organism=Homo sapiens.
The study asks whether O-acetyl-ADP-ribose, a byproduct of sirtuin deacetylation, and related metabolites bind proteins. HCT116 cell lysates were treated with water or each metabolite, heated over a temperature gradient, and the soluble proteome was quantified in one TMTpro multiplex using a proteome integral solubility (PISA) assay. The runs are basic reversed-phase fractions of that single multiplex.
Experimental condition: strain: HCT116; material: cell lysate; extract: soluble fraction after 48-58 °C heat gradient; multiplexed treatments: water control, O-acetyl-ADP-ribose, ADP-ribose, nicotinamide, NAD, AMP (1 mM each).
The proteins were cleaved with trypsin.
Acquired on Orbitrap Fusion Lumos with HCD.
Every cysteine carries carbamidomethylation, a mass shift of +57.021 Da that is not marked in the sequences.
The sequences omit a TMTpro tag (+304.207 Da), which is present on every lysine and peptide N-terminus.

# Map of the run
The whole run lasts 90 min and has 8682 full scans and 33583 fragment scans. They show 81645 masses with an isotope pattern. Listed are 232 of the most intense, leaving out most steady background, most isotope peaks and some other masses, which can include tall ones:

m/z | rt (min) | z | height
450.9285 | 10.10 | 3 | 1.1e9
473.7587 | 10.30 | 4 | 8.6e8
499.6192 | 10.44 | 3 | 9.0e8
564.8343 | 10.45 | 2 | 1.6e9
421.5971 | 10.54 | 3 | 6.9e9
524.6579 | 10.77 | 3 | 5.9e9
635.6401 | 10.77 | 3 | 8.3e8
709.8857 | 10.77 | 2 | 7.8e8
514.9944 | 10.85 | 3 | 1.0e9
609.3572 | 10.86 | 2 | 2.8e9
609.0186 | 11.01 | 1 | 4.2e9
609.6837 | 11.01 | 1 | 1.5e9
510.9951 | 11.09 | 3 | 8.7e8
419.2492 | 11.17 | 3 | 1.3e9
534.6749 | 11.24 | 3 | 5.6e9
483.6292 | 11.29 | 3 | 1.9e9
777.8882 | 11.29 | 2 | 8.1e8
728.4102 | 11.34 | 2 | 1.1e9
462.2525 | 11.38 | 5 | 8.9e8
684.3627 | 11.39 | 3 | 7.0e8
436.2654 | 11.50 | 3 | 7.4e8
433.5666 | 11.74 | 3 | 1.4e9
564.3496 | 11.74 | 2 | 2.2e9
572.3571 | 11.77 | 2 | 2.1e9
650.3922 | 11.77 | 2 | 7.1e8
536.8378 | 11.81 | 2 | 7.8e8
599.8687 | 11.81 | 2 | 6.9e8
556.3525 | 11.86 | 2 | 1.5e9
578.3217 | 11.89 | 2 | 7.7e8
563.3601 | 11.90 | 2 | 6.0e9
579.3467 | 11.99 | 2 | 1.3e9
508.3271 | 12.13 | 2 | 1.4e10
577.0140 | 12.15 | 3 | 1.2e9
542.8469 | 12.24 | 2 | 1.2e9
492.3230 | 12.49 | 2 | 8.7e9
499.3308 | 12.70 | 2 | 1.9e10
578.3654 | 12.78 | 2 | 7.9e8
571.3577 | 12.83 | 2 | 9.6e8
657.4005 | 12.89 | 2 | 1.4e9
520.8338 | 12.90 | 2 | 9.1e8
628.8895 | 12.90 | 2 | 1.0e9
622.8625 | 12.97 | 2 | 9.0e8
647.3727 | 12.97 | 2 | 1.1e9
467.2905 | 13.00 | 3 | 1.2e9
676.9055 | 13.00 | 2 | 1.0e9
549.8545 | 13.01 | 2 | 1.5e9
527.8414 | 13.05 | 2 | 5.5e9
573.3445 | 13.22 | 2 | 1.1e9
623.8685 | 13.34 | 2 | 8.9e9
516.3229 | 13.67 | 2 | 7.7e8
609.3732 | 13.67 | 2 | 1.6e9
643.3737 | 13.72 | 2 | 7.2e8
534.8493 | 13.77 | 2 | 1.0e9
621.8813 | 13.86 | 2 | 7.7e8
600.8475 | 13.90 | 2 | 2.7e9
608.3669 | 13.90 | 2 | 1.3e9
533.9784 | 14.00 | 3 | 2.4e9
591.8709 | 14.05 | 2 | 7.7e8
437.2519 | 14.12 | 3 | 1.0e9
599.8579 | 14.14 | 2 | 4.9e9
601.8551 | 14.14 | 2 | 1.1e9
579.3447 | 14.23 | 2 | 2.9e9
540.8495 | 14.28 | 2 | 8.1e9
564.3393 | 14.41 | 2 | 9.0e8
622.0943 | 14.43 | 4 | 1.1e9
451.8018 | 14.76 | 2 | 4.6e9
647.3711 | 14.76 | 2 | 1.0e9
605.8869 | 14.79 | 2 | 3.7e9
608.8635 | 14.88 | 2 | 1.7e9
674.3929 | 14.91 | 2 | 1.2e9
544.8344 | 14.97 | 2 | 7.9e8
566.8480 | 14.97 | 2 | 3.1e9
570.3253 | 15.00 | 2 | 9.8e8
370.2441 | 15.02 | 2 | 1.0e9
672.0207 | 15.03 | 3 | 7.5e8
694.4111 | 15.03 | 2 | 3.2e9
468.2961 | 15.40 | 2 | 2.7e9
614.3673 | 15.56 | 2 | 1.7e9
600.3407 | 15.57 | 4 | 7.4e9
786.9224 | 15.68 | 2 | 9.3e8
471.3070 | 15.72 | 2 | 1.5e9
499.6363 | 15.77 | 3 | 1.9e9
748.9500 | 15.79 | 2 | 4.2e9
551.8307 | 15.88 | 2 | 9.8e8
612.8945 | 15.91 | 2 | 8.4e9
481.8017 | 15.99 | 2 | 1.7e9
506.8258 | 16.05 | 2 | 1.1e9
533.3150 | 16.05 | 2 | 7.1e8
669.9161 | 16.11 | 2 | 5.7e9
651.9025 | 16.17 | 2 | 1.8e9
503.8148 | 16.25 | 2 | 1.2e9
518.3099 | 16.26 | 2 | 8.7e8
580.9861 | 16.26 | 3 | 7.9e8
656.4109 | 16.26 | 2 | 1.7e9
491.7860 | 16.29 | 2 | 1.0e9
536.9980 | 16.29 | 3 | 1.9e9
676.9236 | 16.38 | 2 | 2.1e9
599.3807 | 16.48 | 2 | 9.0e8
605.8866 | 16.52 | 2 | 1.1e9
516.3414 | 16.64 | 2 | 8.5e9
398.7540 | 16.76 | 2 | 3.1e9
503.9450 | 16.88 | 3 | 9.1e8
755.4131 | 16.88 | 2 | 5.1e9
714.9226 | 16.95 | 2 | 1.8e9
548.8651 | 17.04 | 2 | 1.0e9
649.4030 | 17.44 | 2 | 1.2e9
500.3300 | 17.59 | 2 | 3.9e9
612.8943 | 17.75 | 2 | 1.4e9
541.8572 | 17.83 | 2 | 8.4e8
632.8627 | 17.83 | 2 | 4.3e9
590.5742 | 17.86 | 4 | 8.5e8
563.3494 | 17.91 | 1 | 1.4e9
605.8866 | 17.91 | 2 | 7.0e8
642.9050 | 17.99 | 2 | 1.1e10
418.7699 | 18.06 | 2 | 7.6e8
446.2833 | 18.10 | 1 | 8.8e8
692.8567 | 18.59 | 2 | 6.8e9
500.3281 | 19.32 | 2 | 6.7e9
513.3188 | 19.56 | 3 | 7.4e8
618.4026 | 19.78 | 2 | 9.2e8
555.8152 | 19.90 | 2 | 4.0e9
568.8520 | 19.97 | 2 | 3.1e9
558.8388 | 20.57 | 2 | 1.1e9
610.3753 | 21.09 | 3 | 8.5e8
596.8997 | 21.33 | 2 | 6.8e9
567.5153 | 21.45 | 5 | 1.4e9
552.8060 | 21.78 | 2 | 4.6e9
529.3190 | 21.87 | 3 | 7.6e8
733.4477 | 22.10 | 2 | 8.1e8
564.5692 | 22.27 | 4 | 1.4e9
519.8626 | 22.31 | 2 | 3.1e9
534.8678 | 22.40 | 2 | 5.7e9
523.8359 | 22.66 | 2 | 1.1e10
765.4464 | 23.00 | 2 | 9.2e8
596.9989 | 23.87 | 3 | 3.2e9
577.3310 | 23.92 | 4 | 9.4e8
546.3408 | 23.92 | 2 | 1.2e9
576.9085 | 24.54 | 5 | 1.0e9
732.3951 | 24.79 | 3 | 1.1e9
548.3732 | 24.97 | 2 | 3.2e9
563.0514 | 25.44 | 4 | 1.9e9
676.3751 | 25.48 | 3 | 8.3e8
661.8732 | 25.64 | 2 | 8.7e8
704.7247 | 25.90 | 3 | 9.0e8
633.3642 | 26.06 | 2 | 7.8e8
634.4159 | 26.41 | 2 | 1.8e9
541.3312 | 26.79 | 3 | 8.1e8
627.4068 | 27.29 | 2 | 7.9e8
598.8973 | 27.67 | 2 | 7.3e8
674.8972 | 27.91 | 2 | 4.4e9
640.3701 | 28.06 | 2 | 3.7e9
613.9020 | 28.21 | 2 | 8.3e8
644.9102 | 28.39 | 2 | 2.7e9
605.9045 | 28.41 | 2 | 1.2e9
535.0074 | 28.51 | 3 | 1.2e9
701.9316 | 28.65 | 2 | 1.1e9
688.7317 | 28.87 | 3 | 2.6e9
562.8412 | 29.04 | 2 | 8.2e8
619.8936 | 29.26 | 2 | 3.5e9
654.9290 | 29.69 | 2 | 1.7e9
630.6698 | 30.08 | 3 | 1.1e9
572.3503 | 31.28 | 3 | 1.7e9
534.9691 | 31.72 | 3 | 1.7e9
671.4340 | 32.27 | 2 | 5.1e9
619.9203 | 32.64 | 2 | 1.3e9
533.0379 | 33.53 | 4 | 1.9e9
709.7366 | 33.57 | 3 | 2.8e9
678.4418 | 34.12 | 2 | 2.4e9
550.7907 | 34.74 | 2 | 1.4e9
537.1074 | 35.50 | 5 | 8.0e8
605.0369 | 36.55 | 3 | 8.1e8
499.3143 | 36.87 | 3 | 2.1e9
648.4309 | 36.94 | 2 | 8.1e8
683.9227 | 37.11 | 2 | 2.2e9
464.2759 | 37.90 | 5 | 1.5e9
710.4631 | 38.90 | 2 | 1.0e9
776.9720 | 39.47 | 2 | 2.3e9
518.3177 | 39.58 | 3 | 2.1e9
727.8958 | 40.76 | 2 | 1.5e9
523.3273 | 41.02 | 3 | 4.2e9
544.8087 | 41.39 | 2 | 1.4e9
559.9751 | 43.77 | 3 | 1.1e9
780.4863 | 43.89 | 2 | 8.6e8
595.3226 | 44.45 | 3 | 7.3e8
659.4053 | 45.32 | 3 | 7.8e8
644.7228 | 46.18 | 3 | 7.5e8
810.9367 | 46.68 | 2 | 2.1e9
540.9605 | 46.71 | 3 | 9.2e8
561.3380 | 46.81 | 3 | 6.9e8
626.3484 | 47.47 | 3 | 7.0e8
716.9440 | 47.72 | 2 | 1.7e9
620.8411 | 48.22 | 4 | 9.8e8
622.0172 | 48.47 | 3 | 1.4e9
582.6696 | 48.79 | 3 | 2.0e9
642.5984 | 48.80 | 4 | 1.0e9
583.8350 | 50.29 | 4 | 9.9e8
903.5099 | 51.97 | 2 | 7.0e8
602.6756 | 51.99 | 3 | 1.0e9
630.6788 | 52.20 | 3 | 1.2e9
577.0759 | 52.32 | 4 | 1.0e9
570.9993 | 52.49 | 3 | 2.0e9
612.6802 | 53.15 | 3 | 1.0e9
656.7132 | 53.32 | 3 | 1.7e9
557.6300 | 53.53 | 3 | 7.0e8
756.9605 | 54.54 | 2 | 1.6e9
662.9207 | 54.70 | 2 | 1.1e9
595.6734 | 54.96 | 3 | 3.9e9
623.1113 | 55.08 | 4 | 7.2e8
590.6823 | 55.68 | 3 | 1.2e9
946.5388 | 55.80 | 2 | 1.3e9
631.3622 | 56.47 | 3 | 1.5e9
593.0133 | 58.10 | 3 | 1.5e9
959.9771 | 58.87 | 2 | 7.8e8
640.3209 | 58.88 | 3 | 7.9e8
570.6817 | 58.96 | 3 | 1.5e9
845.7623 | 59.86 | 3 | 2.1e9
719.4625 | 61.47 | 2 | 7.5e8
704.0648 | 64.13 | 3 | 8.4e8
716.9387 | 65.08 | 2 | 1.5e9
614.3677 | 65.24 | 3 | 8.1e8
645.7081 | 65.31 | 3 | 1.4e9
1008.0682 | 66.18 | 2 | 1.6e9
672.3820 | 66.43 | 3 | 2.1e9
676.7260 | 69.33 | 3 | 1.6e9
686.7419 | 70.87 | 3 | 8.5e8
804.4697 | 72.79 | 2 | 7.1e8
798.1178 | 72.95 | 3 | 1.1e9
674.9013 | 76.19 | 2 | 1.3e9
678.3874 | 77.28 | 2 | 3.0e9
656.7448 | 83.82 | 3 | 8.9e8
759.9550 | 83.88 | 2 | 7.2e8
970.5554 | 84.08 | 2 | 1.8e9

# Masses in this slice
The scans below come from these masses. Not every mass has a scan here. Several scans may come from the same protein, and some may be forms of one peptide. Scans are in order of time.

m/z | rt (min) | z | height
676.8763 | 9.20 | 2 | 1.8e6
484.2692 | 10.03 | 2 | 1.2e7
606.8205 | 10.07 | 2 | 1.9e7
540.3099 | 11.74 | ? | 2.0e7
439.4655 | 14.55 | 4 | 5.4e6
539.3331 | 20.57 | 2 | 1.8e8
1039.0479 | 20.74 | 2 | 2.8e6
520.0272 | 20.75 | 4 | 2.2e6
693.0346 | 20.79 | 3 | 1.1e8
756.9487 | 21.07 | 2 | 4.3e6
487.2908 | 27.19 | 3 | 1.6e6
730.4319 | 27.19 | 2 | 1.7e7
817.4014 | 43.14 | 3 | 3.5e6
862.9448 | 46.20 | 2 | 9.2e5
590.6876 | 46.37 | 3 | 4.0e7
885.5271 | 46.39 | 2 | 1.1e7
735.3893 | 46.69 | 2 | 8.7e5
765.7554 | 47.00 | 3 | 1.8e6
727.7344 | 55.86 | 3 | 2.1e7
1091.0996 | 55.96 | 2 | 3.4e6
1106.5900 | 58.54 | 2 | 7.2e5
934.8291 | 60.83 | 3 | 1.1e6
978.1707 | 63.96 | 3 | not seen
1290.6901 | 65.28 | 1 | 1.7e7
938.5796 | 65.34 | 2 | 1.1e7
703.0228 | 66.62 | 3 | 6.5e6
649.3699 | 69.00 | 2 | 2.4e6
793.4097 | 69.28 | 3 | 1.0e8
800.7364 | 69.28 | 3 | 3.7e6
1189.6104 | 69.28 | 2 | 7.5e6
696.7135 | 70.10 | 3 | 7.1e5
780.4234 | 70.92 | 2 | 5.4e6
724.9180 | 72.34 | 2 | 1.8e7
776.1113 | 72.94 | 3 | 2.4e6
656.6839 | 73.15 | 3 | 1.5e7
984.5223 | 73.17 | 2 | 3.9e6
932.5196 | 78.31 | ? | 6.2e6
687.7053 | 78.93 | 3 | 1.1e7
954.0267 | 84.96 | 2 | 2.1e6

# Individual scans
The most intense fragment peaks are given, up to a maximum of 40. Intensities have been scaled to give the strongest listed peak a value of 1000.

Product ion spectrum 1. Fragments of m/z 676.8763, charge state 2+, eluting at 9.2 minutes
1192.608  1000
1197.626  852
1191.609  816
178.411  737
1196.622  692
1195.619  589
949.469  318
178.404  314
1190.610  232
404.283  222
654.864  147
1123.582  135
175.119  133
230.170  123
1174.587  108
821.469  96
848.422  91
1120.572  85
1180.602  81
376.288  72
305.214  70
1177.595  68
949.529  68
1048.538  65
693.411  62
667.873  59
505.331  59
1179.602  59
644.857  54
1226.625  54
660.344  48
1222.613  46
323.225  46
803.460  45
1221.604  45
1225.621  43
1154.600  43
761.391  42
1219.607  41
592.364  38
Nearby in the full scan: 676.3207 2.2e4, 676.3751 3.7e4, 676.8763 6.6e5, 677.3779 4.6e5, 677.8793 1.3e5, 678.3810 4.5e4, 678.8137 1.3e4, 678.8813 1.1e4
Fragment matches:
175.12	y1
305.21	whole tag
376.29	a1
404.28	b1
505.33	b2
592.36	b3
660.34	y5
667.87	precursor-H2O^2+
693.41	b4
761.39	y6
803.46	b5-H2O
821.47	b5
848.42	y7
949.47	y8
949.53	b6
ID: VTSTQQQTR
Confidence: near certain, 99%
Protein: Paxillin (PXN, P49023)

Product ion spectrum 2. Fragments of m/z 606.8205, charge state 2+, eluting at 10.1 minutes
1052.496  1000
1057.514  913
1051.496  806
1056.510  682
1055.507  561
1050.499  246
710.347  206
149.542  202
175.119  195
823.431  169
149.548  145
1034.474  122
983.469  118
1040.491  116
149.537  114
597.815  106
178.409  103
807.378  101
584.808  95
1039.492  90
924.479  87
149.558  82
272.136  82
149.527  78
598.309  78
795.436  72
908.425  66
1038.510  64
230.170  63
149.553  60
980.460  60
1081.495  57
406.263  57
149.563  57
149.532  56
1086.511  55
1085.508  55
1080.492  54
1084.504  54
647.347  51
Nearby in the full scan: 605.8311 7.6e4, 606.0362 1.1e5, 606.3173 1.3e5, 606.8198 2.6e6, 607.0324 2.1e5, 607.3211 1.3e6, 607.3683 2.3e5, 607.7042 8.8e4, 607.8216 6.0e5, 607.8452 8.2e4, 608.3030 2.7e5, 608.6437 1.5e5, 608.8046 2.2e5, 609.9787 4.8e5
Fragment matches:
175.12	y1
272.14	y2-NH3
406.26	b1
597.82	precursor-H2O^2+
598.31	precursor-NH3^2+
647.35	y6
710.35	b4
795.44	a5
807.38	y7
823.43	b5
924.48	b6
ID: TCSGLTNR
Confidence: near certain, 99%
Protein: Protein disulfide isomerase CRELD2 (CRELD2, Q6UXH1)

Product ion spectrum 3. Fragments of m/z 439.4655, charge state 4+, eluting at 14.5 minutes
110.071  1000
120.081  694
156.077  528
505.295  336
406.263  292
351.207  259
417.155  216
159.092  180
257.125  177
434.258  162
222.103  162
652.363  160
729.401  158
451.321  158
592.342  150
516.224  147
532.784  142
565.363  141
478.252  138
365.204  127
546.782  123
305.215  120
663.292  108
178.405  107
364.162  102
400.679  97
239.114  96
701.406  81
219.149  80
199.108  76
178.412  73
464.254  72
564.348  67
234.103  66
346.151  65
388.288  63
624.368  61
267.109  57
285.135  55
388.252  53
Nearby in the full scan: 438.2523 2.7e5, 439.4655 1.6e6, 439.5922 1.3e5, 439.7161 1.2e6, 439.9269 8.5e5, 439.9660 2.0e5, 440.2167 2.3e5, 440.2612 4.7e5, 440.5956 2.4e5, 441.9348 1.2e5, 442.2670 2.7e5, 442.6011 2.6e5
Fragment matches:
110.07	imm H
120.08	imm F
156.08	y1
159.09	imm W
239.11	y2-H2O
257.13	y2
267.11	internal-EH
285.14	internal-HF
305.22	whole tag
346.15	internal-HPE-H2O
364.16	internal-HPE
365.20	b3^2+
400.68	y6^2+
406.26	b1
417.16	y3
478.25	b5^2+
516.22	y4
546.78	b6^2+
564.35	a2
592.34	b2
663.29	y5
701.41	a3
729.40	b3
ID: TWHPEHFVCTH
Confidence: near certain, 99%
Protein: Paxillin (PXN, P49023)

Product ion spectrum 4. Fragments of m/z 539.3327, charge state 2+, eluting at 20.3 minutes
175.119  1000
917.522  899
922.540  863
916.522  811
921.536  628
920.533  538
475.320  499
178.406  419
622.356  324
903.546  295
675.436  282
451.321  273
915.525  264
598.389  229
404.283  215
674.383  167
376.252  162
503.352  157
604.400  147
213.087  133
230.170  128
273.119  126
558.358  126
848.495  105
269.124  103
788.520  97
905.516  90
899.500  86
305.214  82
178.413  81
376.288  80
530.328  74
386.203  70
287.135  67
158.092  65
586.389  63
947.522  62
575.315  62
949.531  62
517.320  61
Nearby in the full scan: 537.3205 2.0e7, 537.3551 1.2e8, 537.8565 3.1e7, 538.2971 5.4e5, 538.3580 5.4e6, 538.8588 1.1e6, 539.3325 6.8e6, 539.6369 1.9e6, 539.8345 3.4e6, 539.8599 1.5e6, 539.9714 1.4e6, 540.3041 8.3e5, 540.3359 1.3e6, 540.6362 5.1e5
Fragment matches:
158.09	y1-NH3
175.12	y1
273.12	y2-NH3
305.21	whole tag
376.29	a1
386.20	y3-NH3
404.28	b1
503.35	b2
530.33	precursor-H2O^2+
575.32	y5
586.39	b3-H2O
604.40	b3
674.38	y6
675.44	b4
788.52	b5
903.55	b6
ID: VVTALDR
Confidence: near certain, 99%
Protein: Paxillin (PXN, P49023)

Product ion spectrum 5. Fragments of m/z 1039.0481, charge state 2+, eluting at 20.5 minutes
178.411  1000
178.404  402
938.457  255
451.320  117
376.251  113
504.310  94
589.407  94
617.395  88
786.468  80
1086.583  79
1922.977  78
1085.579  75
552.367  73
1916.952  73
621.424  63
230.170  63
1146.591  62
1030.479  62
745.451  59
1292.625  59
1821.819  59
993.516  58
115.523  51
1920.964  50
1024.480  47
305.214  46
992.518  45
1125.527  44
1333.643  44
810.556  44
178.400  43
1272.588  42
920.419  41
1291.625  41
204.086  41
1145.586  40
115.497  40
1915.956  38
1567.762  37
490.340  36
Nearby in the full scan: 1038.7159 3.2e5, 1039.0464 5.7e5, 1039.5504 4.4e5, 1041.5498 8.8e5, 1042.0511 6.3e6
Fragment matches:
305.21	whole tag
376.25	b1
451.32	y1
504.31	b3
552.37	y2
617.40	b4
745.45	b5
786.47	y4
992.52	b7
1085.58	y7
1086.58	y7 iso1
1291.63	b10
1292.63	b10 iso1
ID: AGALQCSPSDAYTK
Confidence: near certain, 99%
Protein: Talin-1 (TLN1, Q9Y490)

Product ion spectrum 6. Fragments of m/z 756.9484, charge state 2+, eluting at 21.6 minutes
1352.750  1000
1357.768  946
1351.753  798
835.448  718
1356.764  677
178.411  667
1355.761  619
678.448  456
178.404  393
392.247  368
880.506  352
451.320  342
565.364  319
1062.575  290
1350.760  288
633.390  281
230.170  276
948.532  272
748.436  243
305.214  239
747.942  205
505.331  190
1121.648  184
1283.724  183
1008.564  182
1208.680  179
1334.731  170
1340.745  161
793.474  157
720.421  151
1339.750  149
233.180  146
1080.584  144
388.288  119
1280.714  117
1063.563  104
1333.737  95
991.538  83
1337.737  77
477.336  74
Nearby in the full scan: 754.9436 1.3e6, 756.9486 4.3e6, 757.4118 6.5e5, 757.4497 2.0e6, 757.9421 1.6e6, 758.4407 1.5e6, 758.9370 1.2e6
Fragment matches:
305.21	whole tag
392.25	b1
451.32	y1
477.34	a2
505.33	b2
565.36	y2
633.39	b3
678.45	y3
720.42	b4
747.94	precursor-H2O^2+
748.44	precursor-NH3^2+
793.47	y4
835.45	b5
880.51	y5
948.53	b6
991.54	y6-NH3
1008.56	y6
1062.58	b7
1121.65	y7
ID: SLQSDLNK
Confidence: near certain, 99%
Protein: Paxillin (PXN, P49023)

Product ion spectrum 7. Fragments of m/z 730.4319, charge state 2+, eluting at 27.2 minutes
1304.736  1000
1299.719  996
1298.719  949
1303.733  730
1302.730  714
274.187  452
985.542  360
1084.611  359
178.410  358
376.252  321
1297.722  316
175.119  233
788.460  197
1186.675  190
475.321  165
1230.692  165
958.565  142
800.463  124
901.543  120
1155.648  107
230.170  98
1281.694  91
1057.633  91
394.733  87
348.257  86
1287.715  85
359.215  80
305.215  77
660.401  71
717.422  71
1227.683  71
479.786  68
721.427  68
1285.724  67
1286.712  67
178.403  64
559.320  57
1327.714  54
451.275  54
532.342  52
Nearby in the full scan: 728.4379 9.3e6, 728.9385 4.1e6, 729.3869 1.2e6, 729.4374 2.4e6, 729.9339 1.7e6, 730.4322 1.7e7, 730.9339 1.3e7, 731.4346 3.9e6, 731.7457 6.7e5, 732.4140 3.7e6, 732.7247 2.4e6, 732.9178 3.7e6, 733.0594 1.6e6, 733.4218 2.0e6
Fragment matches:
175.12	y1
274.19	y2
305.22	whole tag
348.26	a1
376.25	b1
475.32	b2
532.34	b3
559.32	y5
660.40	b4
717.42	b5
721.43	precursor-H2O^2+
788.46	b6
800.46	y8
901.54	b7
958.57	b8
985.54	y10
1057.63	b9
1084.61	y11
1186.68	b10
ID: AVGQGALGVEVR
Confidence: near certain, 99%
Protein: Porphobilinogen deaminase (HMBS, P08397)

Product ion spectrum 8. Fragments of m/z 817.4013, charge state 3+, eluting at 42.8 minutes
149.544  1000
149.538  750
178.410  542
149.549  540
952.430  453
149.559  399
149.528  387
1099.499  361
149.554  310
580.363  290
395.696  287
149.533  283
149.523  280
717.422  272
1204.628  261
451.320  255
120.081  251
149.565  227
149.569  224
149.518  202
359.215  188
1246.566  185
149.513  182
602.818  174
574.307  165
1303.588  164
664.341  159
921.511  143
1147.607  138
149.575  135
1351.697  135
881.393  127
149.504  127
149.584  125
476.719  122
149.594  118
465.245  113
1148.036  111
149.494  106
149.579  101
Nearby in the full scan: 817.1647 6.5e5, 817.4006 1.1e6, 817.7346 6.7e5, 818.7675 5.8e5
Fragment matches:
120.08	imm F
359.22	y3^2+
451.32	y1
465.25	b1
574.31	y7^2+
580.36	y2
602.82	y8^2+
664.34	b3
717.42	y3
881.39	b5
921.51	y5
952.43	b6
1099.50	b7
1147.61	y7
1204.63	y8
1246.57	b8
1303.59	b9
1351.70	y9
ID: CAQCGAFFGPEGFHEK
Confidence: near certain, 99%
Protein: Paxillin (PXN, P49023)

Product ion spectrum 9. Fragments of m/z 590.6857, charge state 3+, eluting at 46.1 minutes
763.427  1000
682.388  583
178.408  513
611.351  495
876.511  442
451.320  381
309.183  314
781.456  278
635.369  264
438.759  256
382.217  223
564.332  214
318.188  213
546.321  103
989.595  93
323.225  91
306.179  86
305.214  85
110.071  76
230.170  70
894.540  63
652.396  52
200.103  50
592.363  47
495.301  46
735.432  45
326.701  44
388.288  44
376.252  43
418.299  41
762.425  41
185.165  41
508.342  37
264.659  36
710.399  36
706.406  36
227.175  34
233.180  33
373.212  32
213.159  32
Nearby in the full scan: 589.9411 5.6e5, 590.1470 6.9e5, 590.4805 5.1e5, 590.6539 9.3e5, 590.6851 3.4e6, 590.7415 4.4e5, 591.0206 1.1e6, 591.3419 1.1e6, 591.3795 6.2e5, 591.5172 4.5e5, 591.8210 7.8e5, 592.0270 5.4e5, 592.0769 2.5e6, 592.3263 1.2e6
Fragment matches:
185.17	internal-LV-CO
200.10	internal-AQ
213.16	internal-LV
227.18	internal-LL
305.21	whole tag
306.18	y2^2+
376.25	b1
451.32	y1
546.32	b3-H2O
564.33	b3
611.35	y2
635.37	b4
682.39	y3
735.43	a5
763.43	b5
781.46	y4
876.51	b6
894.54	y5
989.60	b7
ID: ASTAQLLVACK
Confidence: near certain, 99%
Protein: Talin-1 (TLN1, Q9Y490) (or a close relative)

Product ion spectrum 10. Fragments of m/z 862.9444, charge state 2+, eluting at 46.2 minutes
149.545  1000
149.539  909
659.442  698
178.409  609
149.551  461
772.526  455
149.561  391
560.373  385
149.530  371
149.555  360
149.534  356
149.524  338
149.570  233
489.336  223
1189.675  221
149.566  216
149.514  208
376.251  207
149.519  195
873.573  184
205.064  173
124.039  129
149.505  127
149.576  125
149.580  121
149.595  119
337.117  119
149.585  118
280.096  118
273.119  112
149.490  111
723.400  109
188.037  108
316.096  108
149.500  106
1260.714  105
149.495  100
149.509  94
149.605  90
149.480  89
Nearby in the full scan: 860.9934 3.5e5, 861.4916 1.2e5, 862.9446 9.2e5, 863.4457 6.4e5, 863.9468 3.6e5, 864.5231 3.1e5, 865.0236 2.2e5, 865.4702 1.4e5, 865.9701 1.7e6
Fragment matches:
273.12	y3-CH4SO
280.10	y2
337.12	y3
376.25	b1
489.34	b2
560.37	b3
659.44	b4
772.53	b5
873.57	b6
1189.68	b10
1260.71	b11
ID: AIAVLTSGGDAQGM[Oxidation]N
Confidence: near certain, 99%
Protein: ATP-dependent 6-phosphofructokinase, muscle type (PFKM, P08237)

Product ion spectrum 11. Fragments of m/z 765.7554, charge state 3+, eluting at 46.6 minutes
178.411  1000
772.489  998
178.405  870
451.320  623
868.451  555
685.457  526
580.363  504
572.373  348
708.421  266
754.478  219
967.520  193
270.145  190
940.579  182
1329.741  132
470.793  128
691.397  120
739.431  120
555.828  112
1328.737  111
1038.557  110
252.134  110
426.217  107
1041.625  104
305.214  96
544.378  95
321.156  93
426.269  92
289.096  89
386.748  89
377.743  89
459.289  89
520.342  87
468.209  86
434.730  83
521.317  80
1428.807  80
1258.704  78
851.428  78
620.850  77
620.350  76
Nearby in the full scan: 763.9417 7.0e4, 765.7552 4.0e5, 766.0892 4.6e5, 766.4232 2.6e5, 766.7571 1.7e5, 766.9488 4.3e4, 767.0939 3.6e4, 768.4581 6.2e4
Fragment matches:
252.13	internal-PAT-H2O
270.15	internal-PAT
289.10	internal-CQ
305.21	whole tag
426.22	y4-NH3^2+
434.73	y4^2+
451.32	y1
459.29	b2
544.38	a3
572.37	b3
580.36	y2
685.46	b4
691.40	y3-NH3
708.42	y3
754.48	b5-H2O
772.49	b5
851.43	y4-NH3
868.45	y4
940.58	b7
967.52	y5
1038.56	y6
1041.63	b8
1328.74	b11
1329.74	b11 iso1
ID: PGILSPATSEAVCQEK
Confidence: near certain, 99%
Protein: TRAF family member-associated NF-kappa-B activator (TANK, Q92844)

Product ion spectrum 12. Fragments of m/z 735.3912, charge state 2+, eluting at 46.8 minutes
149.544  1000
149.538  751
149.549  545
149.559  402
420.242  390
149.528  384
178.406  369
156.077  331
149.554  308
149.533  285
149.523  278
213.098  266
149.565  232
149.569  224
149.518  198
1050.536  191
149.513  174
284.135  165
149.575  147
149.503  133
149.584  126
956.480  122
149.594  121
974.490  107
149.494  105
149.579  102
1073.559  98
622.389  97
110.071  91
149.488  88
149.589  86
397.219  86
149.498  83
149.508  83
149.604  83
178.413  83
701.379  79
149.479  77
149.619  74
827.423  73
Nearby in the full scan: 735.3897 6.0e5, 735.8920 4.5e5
Fragment matches:
110.07	imm H
156.08	y1
213.10	y2
284.14	y3
397.22	y4
420.24	b1
701.38	b4
956.48	b6-H2O
974.49	b6
1050.54	y10
1073.56	b7
ID: DPPSWSVLAGH
Confidence: near certain, 99%
Protein: Talin-1 (TLN1, Q9Y490)

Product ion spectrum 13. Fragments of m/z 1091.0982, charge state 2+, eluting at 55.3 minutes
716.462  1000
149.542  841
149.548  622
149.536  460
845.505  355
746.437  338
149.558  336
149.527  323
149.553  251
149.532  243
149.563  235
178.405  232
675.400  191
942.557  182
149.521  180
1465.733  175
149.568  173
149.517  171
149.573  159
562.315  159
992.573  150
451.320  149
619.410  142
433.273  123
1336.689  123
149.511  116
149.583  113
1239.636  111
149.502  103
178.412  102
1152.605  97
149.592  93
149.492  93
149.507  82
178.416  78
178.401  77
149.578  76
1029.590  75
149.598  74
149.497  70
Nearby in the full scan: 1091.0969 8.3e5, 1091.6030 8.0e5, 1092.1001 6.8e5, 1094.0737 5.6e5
Fragment matches:
433.27	b1
451.32	y1
562.32	b2
619.41	y3
675.40	b3
716.46	y4
746.44	b4
845.51	b5
942.56	y6
992.57	b6
1029.59	y7
1152.61	b7
1239.64	b8
1336.69	b9
1465.73	b10
ID: QELAVFCSPEPPAK
Confidence: near certain, 99%
Protein: Talin-1 (TLN1, Q9Y490)

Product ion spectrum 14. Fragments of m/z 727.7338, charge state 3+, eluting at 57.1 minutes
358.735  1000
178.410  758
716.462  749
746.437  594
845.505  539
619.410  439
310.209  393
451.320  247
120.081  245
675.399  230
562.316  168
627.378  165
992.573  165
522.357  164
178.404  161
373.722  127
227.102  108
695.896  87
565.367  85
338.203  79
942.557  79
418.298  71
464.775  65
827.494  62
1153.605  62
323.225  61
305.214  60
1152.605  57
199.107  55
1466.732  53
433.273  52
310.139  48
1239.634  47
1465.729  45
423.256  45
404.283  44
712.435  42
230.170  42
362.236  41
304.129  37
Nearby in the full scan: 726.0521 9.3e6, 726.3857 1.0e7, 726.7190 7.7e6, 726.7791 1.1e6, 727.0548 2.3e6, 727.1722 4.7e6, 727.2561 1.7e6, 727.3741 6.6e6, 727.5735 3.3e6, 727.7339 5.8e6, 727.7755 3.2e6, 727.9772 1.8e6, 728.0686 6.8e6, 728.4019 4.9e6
Same neutral mass as scan 13, at another charge, but 2 min later. The peaks in common include scan 13's b6, b7, b8, b10, y1, y3, y4 and y6.
Fragment matches:
120.08	imm F
199.11	internal-PE-CO
227.10	internal-PE
305.21	whole tag
310.21	y3^2+
358.74	y4^2+
423.26	y5^2+
433.27	b1
451.32	y1
522.36	y2
562.32	b2
619.41	y3
675.40	b3
716.46	y4
746.44	b4
827.49	b5-H2O
845.51	b5
942.56	y6
992.57	b6
1152.61	b7
1153.61	b7 iso1
1239.63	b8
1465.73	b10
1466.73	b10 iso1
ID: QELAVFCSPEPPAK
Confidence: near certain, 99%
Protein: Talin-1 (TLN1, Q9Y490)

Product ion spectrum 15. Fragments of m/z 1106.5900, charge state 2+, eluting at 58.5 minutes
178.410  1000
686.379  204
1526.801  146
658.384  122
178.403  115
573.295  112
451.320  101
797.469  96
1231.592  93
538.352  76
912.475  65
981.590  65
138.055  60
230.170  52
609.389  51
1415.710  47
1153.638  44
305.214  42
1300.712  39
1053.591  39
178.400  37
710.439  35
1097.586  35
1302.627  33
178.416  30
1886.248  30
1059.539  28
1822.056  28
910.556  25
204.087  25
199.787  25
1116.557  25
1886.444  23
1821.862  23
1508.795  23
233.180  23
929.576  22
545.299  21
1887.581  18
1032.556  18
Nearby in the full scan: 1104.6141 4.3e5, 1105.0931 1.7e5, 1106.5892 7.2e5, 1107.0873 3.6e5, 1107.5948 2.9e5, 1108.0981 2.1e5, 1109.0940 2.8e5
Fragment matches:
305.21	whole tag
451.32	y1
538.35	y2
545.30	a3
573.30	b3
609.39	y3
658.38	a4
686.38	b4
710.44	y4
797.47	y5
910.56	y6
912.48	b6
981.59	y7
1059.54	b7
1097.59	precursor-H2O^2+
1116.56	b8
1153.64	y9
1231.59	b9
1300.71	y10
1302.63	b10
1415.71	b11
1508.80	y12-H2O
1526.80	y12
ID: N[Ammonia-loss]GNLPEFGDAISTASK
Confidence: long shot, 35%
Also possible: NGN[Ammonia-loss]LPEFGDAISTASK [long shot, 35%]
The site of the modification is ambiguous.
Protein: Talin-1 (TLN1, Q9Y490), if the peptide is right

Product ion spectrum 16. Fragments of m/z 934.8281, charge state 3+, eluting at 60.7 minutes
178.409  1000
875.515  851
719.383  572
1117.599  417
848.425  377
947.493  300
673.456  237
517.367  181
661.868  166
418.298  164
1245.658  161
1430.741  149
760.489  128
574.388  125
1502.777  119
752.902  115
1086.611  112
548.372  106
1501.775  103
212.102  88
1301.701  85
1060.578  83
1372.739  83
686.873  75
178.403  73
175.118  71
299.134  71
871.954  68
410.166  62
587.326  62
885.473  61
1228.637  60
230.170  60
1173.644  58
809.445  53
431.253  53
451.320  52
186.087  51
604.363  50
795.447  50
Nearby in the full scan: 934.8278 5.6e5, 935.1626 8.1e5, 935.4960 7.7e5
Fragment matches:
175.12	y1
186.09	internal-GQ
212.10	internal-PN
299.13	internal-PNS
418.30	b1
517.37	b2
574.39	b3
673.46	b4
719.38	y6
760.49	b5
848.43	y7
875.52	b6
947.49	y8
1060.58	y9
1086.61	b8
1117.60	y10
1173.64	b9
1228.64	y11-NH3
1245.66	y11
1301.70	b10
1372.74	b11
1430.74	y13
1501.78	y14
1502.78	y14 iso1
ID: LVGVSDPNSQAGQQGLVEPTQFAR
Confidence: near certain, 99%
Protein: Talin-1 (TLN1, Q9Y490)

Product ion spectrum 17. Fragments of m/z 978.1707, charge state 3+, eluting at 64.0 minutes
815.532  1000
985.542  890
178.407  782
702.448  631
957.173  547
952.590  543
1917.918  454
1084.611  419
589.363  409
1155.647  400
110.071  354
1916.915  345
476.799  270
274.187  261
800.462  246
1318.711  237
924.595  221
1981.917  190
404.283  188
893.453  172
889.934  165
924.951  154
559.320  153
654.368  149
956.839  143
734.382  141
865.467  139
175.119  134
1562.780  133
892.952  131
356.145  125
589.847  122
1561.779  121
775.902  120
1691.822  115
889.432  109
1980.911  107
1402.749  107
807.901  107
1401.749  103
Relative to scan 7, the neutral mass is about 1472.64 Da heavier. The peaks in common include scan 7's y1, y2, y5, y8, y10 and y11.
Fragment matches:
110.07	imm H
175.12	y1
274.19	y2
356.15	internal-PEE
404.28	b1
476.80	b6^2+
559.32	y5
589.36	b3
589.85	b8^2+
654.37	b9^2+
702.45	b4
734.38	b10^2+
800.46	y8
807.90	b11^2+
815.53	b5
889.43	b12^2+
889.93	b12^2+ iso1
924.60	a6
924.95	b13^2+
952.59	b6
956.84	precursor-CH4SO^3+
985.54	y10
1084.61	y11
1155.65	y12
1318.71	y13
1401.75	y14-CH4SO
1402.75	y14-CH4SO iso1
1561.78	y15-CH4SO
1562.78	y15-CH4SO iso1
1916.92	y18-CH4SO
1917.92	y18-CH4SO iso1
1980.91	y18
1981.92	y18 iso1
ID: VGQILHPEECM[Oxidation]YAVGQGALGVEVR
Confidence: near certain, 99%
Protein: Porphobilinogen deaminase (HMBS, P08397)

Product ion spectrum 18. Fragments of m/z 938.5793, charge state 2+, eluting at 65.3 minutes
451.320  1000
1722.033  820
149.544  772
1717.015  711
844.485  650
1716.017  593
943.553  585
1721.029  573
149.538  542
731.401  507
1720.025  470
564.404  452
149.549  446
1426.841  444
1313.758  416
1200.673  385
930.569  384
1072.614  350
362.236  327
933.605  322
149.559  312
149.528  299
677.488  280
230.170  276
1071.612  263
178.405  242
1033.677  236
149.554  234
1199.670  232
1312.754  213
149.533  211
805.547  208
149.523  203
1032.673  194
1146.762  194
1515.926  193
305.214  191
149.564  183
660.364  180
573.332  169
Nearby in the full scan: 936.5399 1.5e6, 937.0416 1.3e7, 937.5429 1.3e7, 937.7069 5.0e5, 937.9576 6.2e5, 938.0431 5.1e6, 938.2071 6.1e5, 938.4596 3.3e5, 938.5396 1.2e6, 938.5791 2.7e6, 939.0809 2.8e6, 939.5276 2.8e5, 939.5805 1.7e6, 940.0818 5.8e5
Fragment matches:
305.21	whole tag
362.24	b1
451.32	y1
564.40	y2
573.33	b3
660.36	b4
677.49	y3
731.40	b5
805.55	y4
844.49	b6
933.61	y5
943.55	b7
1032.67	y6
1033.68	y6 iso1
1071.61	b8
1072.61	b8 iso1
1199.67	b9
1312.75	b10
ID: GPNSALVQQLIK
Confidence: near certain, 99%
Protein: Serine/threonine-protein phosphatase 6 regulatory subunit 3 (PPP6R3, Q5H9R7)

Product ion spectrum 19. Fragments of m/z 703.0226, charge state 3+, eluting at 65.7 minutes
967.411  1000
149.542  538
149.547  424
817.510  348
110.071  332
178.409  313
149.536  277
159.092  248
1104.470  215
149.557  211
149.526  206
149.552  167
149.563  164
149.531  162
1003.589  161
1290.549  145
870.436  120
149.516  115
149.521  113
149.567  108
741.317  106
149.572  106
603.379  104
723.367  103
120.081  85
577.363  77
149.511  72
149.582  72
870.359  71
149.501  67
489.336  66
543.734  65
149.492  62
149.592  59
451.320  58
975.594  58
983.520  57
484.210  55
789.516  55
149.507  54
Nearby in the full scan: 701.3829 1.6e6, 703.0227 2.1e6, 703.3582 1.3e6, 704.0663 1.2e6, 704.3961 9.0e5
Fragment matches:
110.07	imm H
120.08	imm F
159.09	imm W
484.21	y7^2+
489.34	b2
543.73	y8-H2O^2+
603.38	b3
741.32	y5
789.52	a5
817.51	b5
870.36	y6
967.41	y7
975.59	a6
1003.59	b6
1104.47	y8
1290.55	y9
ID: ALNTLWHPECFVCR
Confidence: near certain, 99%
Protein: Paxillin (PXN, P49023)

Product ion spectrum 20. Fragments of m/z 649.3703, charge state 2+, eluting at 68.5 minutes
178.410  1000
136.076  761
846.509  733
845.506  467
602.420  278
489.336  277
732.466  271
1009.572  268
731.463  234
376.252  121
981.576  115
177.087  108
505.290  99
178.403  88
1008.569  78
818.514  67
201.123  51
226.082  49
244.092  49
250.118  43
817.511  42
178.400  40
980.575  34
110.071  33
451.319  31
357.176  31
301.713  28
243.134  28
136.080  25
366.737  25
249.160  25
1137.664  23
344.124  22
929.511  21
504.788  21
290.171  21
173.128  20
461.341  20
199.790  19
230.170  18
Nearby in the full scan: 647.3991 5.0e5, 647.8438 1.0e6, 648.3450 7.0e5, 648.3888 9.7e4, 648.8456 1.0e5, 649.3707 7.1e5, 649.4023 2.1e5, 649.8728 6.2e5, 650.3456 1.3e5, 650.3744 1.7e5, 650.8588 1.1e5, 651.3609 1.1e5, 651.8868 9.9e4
Fragment matches:
136.08	imm Y
173.13	internal-IS-CO
177.09	y2
201.12	internal-IS
226.08	internal-EN-H2O
243.13	internal-LE
244.09	internal-EN
290.17	y3
357.18	internal-LEN
376.25	b1
461.34	a2
489.34	b2
602.42	b3
731.46	b4
817.51	a5
845.51	b5
980.58	a6
1008.57	b6
ID: AILENYISA
Confidence: near certain, 99%
Protein: Paxillin (PXN, P49023)

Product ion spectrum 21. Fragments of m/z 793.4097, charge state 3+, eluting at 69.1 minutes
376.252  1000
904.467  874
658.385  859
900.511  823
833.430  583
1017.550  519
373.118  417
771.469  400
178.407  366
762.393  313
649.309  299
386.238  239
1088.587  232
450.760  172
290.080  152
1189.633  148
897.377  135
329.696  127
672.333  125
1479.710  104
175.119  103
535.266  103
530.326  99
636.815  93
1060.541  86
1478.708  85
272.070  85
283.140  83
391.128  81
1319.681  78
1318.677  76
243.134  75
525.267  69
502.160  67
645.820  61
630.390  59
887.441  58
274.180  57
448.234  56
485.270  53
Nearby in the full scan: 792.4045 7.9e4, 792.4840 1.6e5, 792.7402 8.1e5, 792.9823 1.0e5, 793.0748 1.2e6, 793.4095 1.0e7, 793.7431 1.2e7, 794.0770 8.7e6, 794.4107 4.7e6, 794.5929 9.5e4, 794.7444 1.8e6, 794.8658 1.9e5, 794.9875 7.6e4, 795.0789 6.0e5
Fragment matches:
175.12	y1
243.13	internal-LE
272.07	internal-EC-H2O
283.14	internal-PGQ
290.08	internal-EC
373.12	internal-CET-H2O
376.25	b1
391.13	internal-CET
448.23	y3
525.27	internal-PGQLE
530.33	b3
535.27	y4
630.39	a4
649.31	y5
658.39	b4
762.39	y6
771.47	b5
833.43	y7
887.44	y8-NH3
900.51	b6
904.47	y8
1017.55	y9
1060.54	b7
1088.59	y10
1189.63	y11
1318.68	y12
1319.68	y12 iso1
1478.71	y13
1479.71	y13 iso1
ID: APGQLECETAIAALNSCLR
Confidence: near certain, 99%
Protein: Talin-1 (TLN1, Q9Y490)

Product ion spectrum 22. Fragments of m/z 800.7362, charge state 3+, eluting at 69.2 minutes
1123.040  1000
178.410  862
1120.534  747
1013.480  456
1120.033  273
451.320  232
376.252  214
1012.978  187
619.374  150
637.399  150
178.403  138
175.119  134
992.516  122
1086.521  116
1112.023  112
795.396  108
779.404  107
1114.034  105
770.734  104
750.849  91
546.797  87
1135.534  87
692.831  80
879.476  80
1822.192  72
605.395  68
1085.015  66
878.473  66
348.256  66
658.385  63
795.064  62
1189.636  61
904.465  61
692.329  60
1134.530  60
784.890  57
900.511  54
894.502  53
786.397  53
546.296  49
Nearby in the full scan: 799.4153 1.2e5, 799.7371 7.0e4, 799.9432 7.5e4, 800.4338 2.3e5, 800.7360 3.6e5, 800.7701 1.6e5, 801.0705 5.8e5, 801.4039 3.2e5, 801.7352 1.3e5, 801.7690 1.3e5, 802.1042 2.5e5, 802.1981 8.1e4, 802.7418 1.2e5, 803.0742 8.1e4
Fragment matches:
175.12	y1
348.26	a1
376.25	b1
658.39	b4
750.85	y13^2+
795.06	precursor-NH3^3+
795.40	precursor-NH3^3+ iso1
900.51	b6
904.47	y8
1012.98	y18^2+
1189.64	y11
ID: APGQLECETAIAALNSCLR, carrying a sodium ion in place of a proton (+21.982 Da) at an undetermined site
Confidence: toss-up, 40%
Protein: Talin-1 (TLN1, Q9Y490), if the peptide is right

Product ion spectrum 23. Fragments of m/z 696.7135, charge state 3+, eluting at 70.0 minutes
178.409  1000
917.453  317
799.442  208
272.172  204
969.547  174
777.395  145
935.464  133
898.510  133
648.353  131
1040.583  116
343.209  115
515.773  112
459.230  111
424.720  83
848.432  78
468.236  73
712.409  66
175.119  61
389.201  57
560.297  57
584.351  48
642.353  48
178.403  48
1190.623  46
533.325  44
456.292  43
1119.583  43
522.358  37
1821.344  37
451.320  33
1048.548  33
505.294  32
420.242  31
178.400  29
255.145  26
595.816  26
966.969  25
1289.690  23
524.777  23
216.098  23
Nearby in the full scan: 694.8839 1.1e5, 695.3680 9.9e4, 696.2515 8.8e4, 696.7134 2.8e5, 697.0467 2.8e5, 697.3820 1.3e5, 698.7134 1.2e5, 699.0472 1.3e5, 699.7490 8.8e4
Fragment matches:
175.12	y1
216.10	internal-SQ
255.15	y2-NH3
272.17	y2
343.21	y3
420.24	b1
456.29	y4
533.33	b2
584.35	y5
648.35	b3
712.41	y6
777.40	b4
799.44	y7
848.43	b5
898.51	y8
917.45	b6-H2O
935.46	b6
969.55	y9
1040.58	y10
1048.55	b7
1119.58	b8
1190.62	b9
1289.69	b10
ID: DLDQ[Deamidated]ASLAAVSQQLAPR
Confidence: near certain, 99%
Protein: Talin-1 (TLN1, Q9Y490)

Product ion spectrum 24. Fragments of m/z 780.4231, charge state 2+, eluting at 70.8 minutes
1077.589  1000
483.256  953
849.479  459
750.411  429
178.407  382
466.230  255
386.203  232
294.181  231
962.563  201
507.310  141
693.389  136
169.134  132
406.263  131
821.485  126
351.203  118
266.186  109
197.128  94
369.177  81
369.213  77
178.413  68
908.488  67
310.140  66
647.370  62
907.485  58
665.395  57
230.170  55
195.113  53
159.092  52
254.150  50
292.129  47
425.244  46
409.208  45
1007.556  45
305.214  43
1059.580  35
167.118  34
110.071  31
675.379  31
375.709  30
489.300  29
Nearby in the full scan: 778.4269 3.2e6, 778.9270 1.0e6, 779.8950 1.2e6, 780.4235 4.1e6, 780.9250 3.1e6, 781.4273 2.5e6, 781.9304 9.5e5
Fragment matches:
159.09	imm W
167.12	internal-PP-CO
169.13	internal-PV-CO
195.11	internal-PP
197.13	internal-PV
254.15	internal-PVG
294.18	internal-PPV
305.21	whole tag
310.14	internal-DPP
351.20	internal-PPVG
369.18	y4-NH3
386.20	y4
406.26	b1
409.21	internal-DPPV
466.23	y5-NH3
483.26	y5
489.30	b2-H2O
507.31	b2
665.40	a3
675.38	b3-H2O
693.39	b3
750.41	b4
821.49	a5
849.48	b5
962.56	b6
1059.58	b7-H2O
1077.59	b7
ID: TTWGVLDPPVGN
Confidence: near certain, 99%
Protein: Serine/threonine-protein phosphatase 6 regulatory subunit 3 (PPP6R3, Q5H9R7)

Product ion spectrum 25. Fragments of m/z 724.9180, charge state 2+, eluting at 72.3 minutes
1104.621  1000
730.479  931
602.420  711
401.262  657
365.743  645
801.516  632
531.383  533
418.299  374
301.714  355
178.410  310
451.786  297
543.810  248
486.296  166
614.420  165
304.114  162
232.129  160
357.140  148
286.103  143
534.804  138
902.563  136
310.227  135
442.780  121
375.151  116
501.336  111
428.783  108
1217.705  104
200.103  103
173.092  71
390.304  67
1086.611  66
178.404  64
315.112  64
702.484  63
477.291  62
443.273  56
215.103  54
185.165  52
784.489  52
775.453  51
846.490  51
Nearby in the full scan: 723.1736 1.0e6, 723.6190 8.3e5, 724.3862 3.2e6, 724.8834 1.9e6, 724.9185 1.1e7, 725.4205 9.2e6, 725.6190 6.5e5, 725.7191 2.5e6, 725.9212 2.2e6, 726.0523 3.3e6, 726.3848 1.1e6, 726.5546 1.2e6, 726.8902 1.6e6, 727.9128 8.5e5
Fragment matches:
173.09	internal-AT
200.10	internal-AQ
215.10	y2-NH3
232.13	y2
286.10	internal-TSD-H2O
304.11	internal-TSD
375.15	internal-ATSD
390.30	a1
418.30	b1
531.38	b2
602.42	b3
702.48	a4
730.48	b4
784.49	b5-NH3
801.52	b5
902.56	b6
1086.61	b8-H2O
1104.62	b8
1217.71	b9
ID: ILAQATSDLVN
Confidence: near certain, 99%
Protein: Talin-1 (TLN1, Q9Y490)

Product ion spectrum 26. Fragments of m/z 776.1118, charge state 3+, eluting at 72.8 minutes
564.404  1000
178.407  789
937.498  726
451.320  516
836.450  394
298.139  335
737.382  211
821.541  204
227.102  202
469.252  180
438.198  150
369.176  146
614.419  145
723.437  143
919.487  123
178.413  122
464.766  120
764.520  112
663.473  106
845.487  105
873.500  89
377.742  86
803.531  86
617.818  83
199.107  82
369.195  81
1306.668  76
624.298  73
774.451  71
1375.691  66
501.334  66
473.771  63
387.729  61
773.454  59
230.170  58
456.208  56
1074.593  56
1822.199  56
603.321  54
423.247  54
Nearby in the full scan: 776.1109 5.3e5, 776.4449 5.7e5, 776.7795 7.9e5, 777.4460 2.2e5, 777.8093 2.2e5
Fragment matches:
199.11	internal-TP
227.10	internal-PE
298.14	internal-PEA
369.18	internal-PEAA
451.32	y1
456.21	internal-PEAAS
564.40	y2
624.30	b3
663.47	y3
737.38	b4
764.52	y4
803.53	y5-H2O
821.54	y5
836.45	b5
873.50	b6-CH4SO
919.49	b6-H2O
937.50	b6
ID: DM[Oxidation]GLVTPEAASLGTVIK
Confidence: near certain, 99%
Protein: Cyclin-dependent kinase 12 (CDK12, Q9NYV4)

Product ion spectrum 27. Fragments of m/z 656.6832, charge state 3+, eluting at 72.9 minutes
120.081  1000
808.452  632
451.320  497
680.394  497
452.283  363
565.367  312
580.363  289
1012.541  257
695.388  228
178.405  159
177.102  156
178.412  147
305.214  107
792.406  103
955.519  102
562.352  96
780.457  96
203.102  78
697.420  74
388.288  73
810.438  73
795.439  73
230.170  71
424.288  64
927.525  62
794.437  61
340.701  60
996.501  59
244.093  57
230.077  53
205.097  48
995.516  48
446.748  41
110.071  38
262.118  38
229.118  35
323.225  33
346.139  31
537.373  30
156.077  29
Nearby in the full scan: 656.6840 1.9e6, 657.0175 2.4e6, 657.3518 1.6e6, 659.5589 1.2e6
Fragment matches:
120.08	imm F
177.10	internal-FG-CO
205.10	internal-FG
229.12	internal-ID
230.08	internal-ND
244.09	internal-DQ
262.12	internal-FN
305.21	whole tag
424.29	a1
451.32	y1
452.28	b1
537.37	a2
562.35	y2-H2O
565.37	b2
580.36	y2
680.39	b3
695.39	y3
780.46	a4
792.41	y4-NH3
808.45	b4
927.53	a5
955.52	b5
995.52	b6-NH3
996.50	y6-NH3
1012.54	b6
ID: FIDQFGFNDEK
Confidence: near certain, 99%
Protein: Serine/threonine-protein phosphatase 6 regulatory subunit 3 (PPP6R3, Q5H9R7)

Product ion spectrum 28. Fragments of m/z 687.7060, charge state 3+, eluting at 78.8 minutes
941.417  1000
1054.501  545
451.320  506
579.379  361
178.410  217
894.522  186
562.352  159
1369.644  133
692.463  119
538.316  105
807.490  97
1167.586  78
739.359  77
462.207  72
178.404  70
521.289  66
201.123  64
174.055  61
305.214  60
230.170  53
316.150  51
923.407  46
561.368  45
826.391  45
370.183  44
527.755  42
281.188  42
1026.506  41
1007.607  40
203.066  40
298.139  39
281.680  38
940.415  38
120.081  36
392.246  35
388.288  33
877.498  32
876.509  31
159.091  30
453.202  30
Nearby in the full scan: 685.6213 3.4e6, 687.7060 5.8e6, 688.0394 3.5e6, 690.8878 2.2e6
Fragment matches:
159.09	imm W
201.12	internal-LS
203.07	internal-SD
281.68	y2-NH3^2+
298.14	internal-SDL-H2O
305.21	whole tag
316.15	internal-SDL
392.25	b1
451.32	y1
521.29	b2
561.37	y2-H2O
562.35	y2-NH3
579.38	y2
692.46	y3
739.36	b3
807.49	y4
826.39	b4
876.51	y5-H2O
877.50	y5-NH3
894.52	y5
923.41	b5-H2O
941.42	b5
1007.61	y6
1026.51	a6
1054.50	b6
1167.59	b7
1369.64	b9
ID: SEW[Dioxidation]SDLLSDLQK
Confidence: very likely, 90%
Protein: ATP-dependent 6-phosphofructokinase, muscle type (PFKM, P08237)

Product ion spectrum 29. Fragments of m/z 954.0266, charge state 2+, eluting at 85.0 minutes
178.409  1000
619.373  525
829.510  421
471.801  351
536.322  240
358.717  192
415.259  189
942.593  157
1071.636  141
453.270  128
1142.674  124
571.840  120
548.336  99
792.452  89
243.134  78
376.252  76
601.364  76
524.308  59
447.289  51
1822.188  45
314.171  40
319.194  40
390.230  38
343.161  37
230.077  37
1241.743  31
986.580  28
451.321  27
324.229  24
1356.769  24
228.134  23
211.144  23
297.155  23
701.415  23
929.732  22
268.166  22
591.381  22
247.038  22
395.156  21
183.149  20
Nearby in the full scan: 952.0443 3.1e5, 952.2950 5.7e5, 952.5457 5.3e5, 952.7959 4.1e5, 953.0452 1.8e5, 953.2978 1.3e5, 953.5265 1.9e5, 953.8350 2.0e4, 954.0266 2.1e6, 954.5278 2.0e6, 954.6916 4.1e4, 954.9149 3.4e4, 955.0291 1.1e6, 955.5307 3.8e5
Fragment matches:
314.17	internal-LEA
324.23	internal-PLL
343.16	internal-DNL
376.25	b1
447.29	b2
453.27	internal-PLLE
524.31	internal-PLLEA
548.34	b3
591.38	a4
601.36	b4-H2O
619.37	b4
829.51	b6
942.59	b7
1071.64	b8
1142.67	b9
1241.74	b10
1356.77	b11
ID: AATAPLLEAVDNLSAF
Confidence: near certain, 99%
Protein: Talin-1 (TLN1, Q9Y490)

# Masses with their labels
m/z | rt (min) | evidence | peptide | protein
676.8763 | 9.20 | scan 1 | VTSTQQQTR | PXN
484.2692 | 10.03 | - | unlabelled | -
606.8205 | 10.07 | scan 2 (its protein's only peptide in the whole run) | TCSGLTNR | CRELD2 (rests on one peptide)
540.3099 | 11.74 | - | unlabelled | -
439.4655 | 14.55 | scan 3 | TWHPEHFVCTH | PXN
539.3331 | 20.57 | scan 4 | VVTALDR | PXN
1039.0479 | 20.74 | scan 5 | AGALQCSPSDAYTK | TLN1
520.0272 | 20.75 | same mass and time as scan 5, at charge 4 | AGALQCSPSDAYTK | TLN1
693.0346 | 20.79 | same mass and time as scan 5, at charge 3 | AGALQCSPSDAYTK | TLN1
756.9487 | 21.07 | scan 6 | SLQSDLNK | PXN
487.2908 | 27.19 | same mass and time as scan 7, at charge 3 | AVGQGALGVEVR | HMBS
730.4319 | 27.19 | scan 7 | AVGQGALGVEVR | HMBS
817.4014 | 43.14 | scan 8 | CAQCGAFFGPEGFHEK | PXN
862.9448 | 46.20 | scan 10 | AIAVLTSGGDAQGM[Oxidation]N | PFKM
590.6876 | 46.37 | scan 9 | ASTAQLLVACK | TLN1 (or a close relative)
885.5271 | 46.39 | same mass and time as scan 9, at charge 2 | ASTAQLLVACK | TLN1 (or a close relative)
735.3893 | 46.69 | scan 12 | DPPSWSVLAGH | TLN1
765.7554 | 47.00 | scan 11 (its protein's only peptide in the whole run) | PGILSPATSEAVCQEK | TANK (rests on one peptide)
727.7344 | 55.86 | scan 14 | QELAVFCSPEPPAK | TLN1
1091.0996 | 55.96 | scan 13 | QELAVFCSPEPPAK | TLN1
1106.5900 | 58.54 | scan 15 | N[Ammonia-loss]GNLPEFGDAISTASK (only a guess) | TLN1, if the peptide is right
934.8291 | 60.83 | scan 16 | LVGVSDPNSQAGQQGLVEPTQFAR | TLN1
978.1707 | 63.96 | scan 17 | VGQILHPEECM[Oxidation]YAVGQGALGVEVR | HMBS
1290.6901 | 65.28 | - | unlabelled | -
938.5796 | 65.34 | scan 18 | GPNSALVQQLIK | PPP6R3
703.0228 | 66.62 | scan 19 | ALNTLWHPECFVCR | PXN
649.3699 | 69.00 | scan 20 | AILENYISA | PXN
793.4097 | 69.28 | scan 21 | APGQLECETAIAALNSCLR | TLN1
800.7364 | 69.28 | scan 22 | APGQLECETAIAALNSCLR plus a sodium ion in place of a proton (+21.982 Da), site not determined (only a guess) | TLN1, if the peptide is right
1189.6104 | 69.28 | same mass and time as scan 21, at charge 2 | APGQLECETAIAALNSCLR | TLN1
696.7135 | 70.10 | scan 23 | DLDQ[Deamidated]ASLAAVSQQLAPR | TLN1
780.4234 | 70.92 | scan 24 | TTWGVLDPPVGN | PPP6R3
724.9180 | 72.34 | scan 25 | ILAQATSDLVN | TLN1
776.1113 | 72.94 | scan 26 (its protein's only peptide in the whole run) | DM[Oxidation]GLVTPEAASLGTVIK | CDK12 (rests on one peptide)
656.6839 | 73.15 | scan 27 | FIDQFGFNDEK | PPP6R3
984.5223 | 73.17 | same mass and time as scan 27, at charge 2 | FIDQFGFNDEK | PPP6R3
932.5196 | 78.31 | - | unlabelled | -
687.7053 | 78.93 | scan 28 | SEW[Dioxidation]SDLLSDLQK | PFKM
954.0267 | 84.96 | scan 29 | AATAPLLEAVDNLSAF | TLN1

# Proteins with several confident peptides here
- Scans 1, 3, 4, 6, 8, 19 and 20: 7 peptides of Paxillin (PXN, P49023). These scans cover residues 248-256, 340-347, 376-386, 428-434, 443-458 and 482-503 of its 591 residues.
- Scans 5, 9, 12, 13, 14, 16, 21, 23, 25 and 29: 9 peptides of Talin-1 (TLN1, Q9Y490). These scans cover residues 828-838, 1446-1469, 1560-1575, 1626-1636, 1655-1690, 1934-1947, 2155-2168 and 2433-2443 of its 2541 residues. 1 of the peptides could also come from a close relative. Scans 15 and 22 may belong here too.
- Scans 7 and 17: 2 peptides of Porphobilinogen deaminase (HMBS, P08397). These scans cover residues 202-225 of its 361 residues.
- Scans 10 and 28: 2 peptides of ATP-dependent 6-phosphofructokinase, muscle type (PFKM, P08237). These scans cover residues 17-31 and 130-141 of its 780 residues.
- Scans 18, 24 and 27: 3 peptides of Serine/threonine-protein phosphatase 6 regulatory subunit 3 (PPP6R3, Q5H9R7). These scans cover residues 331-342, 475-486 and 558-568 of its 873 residues.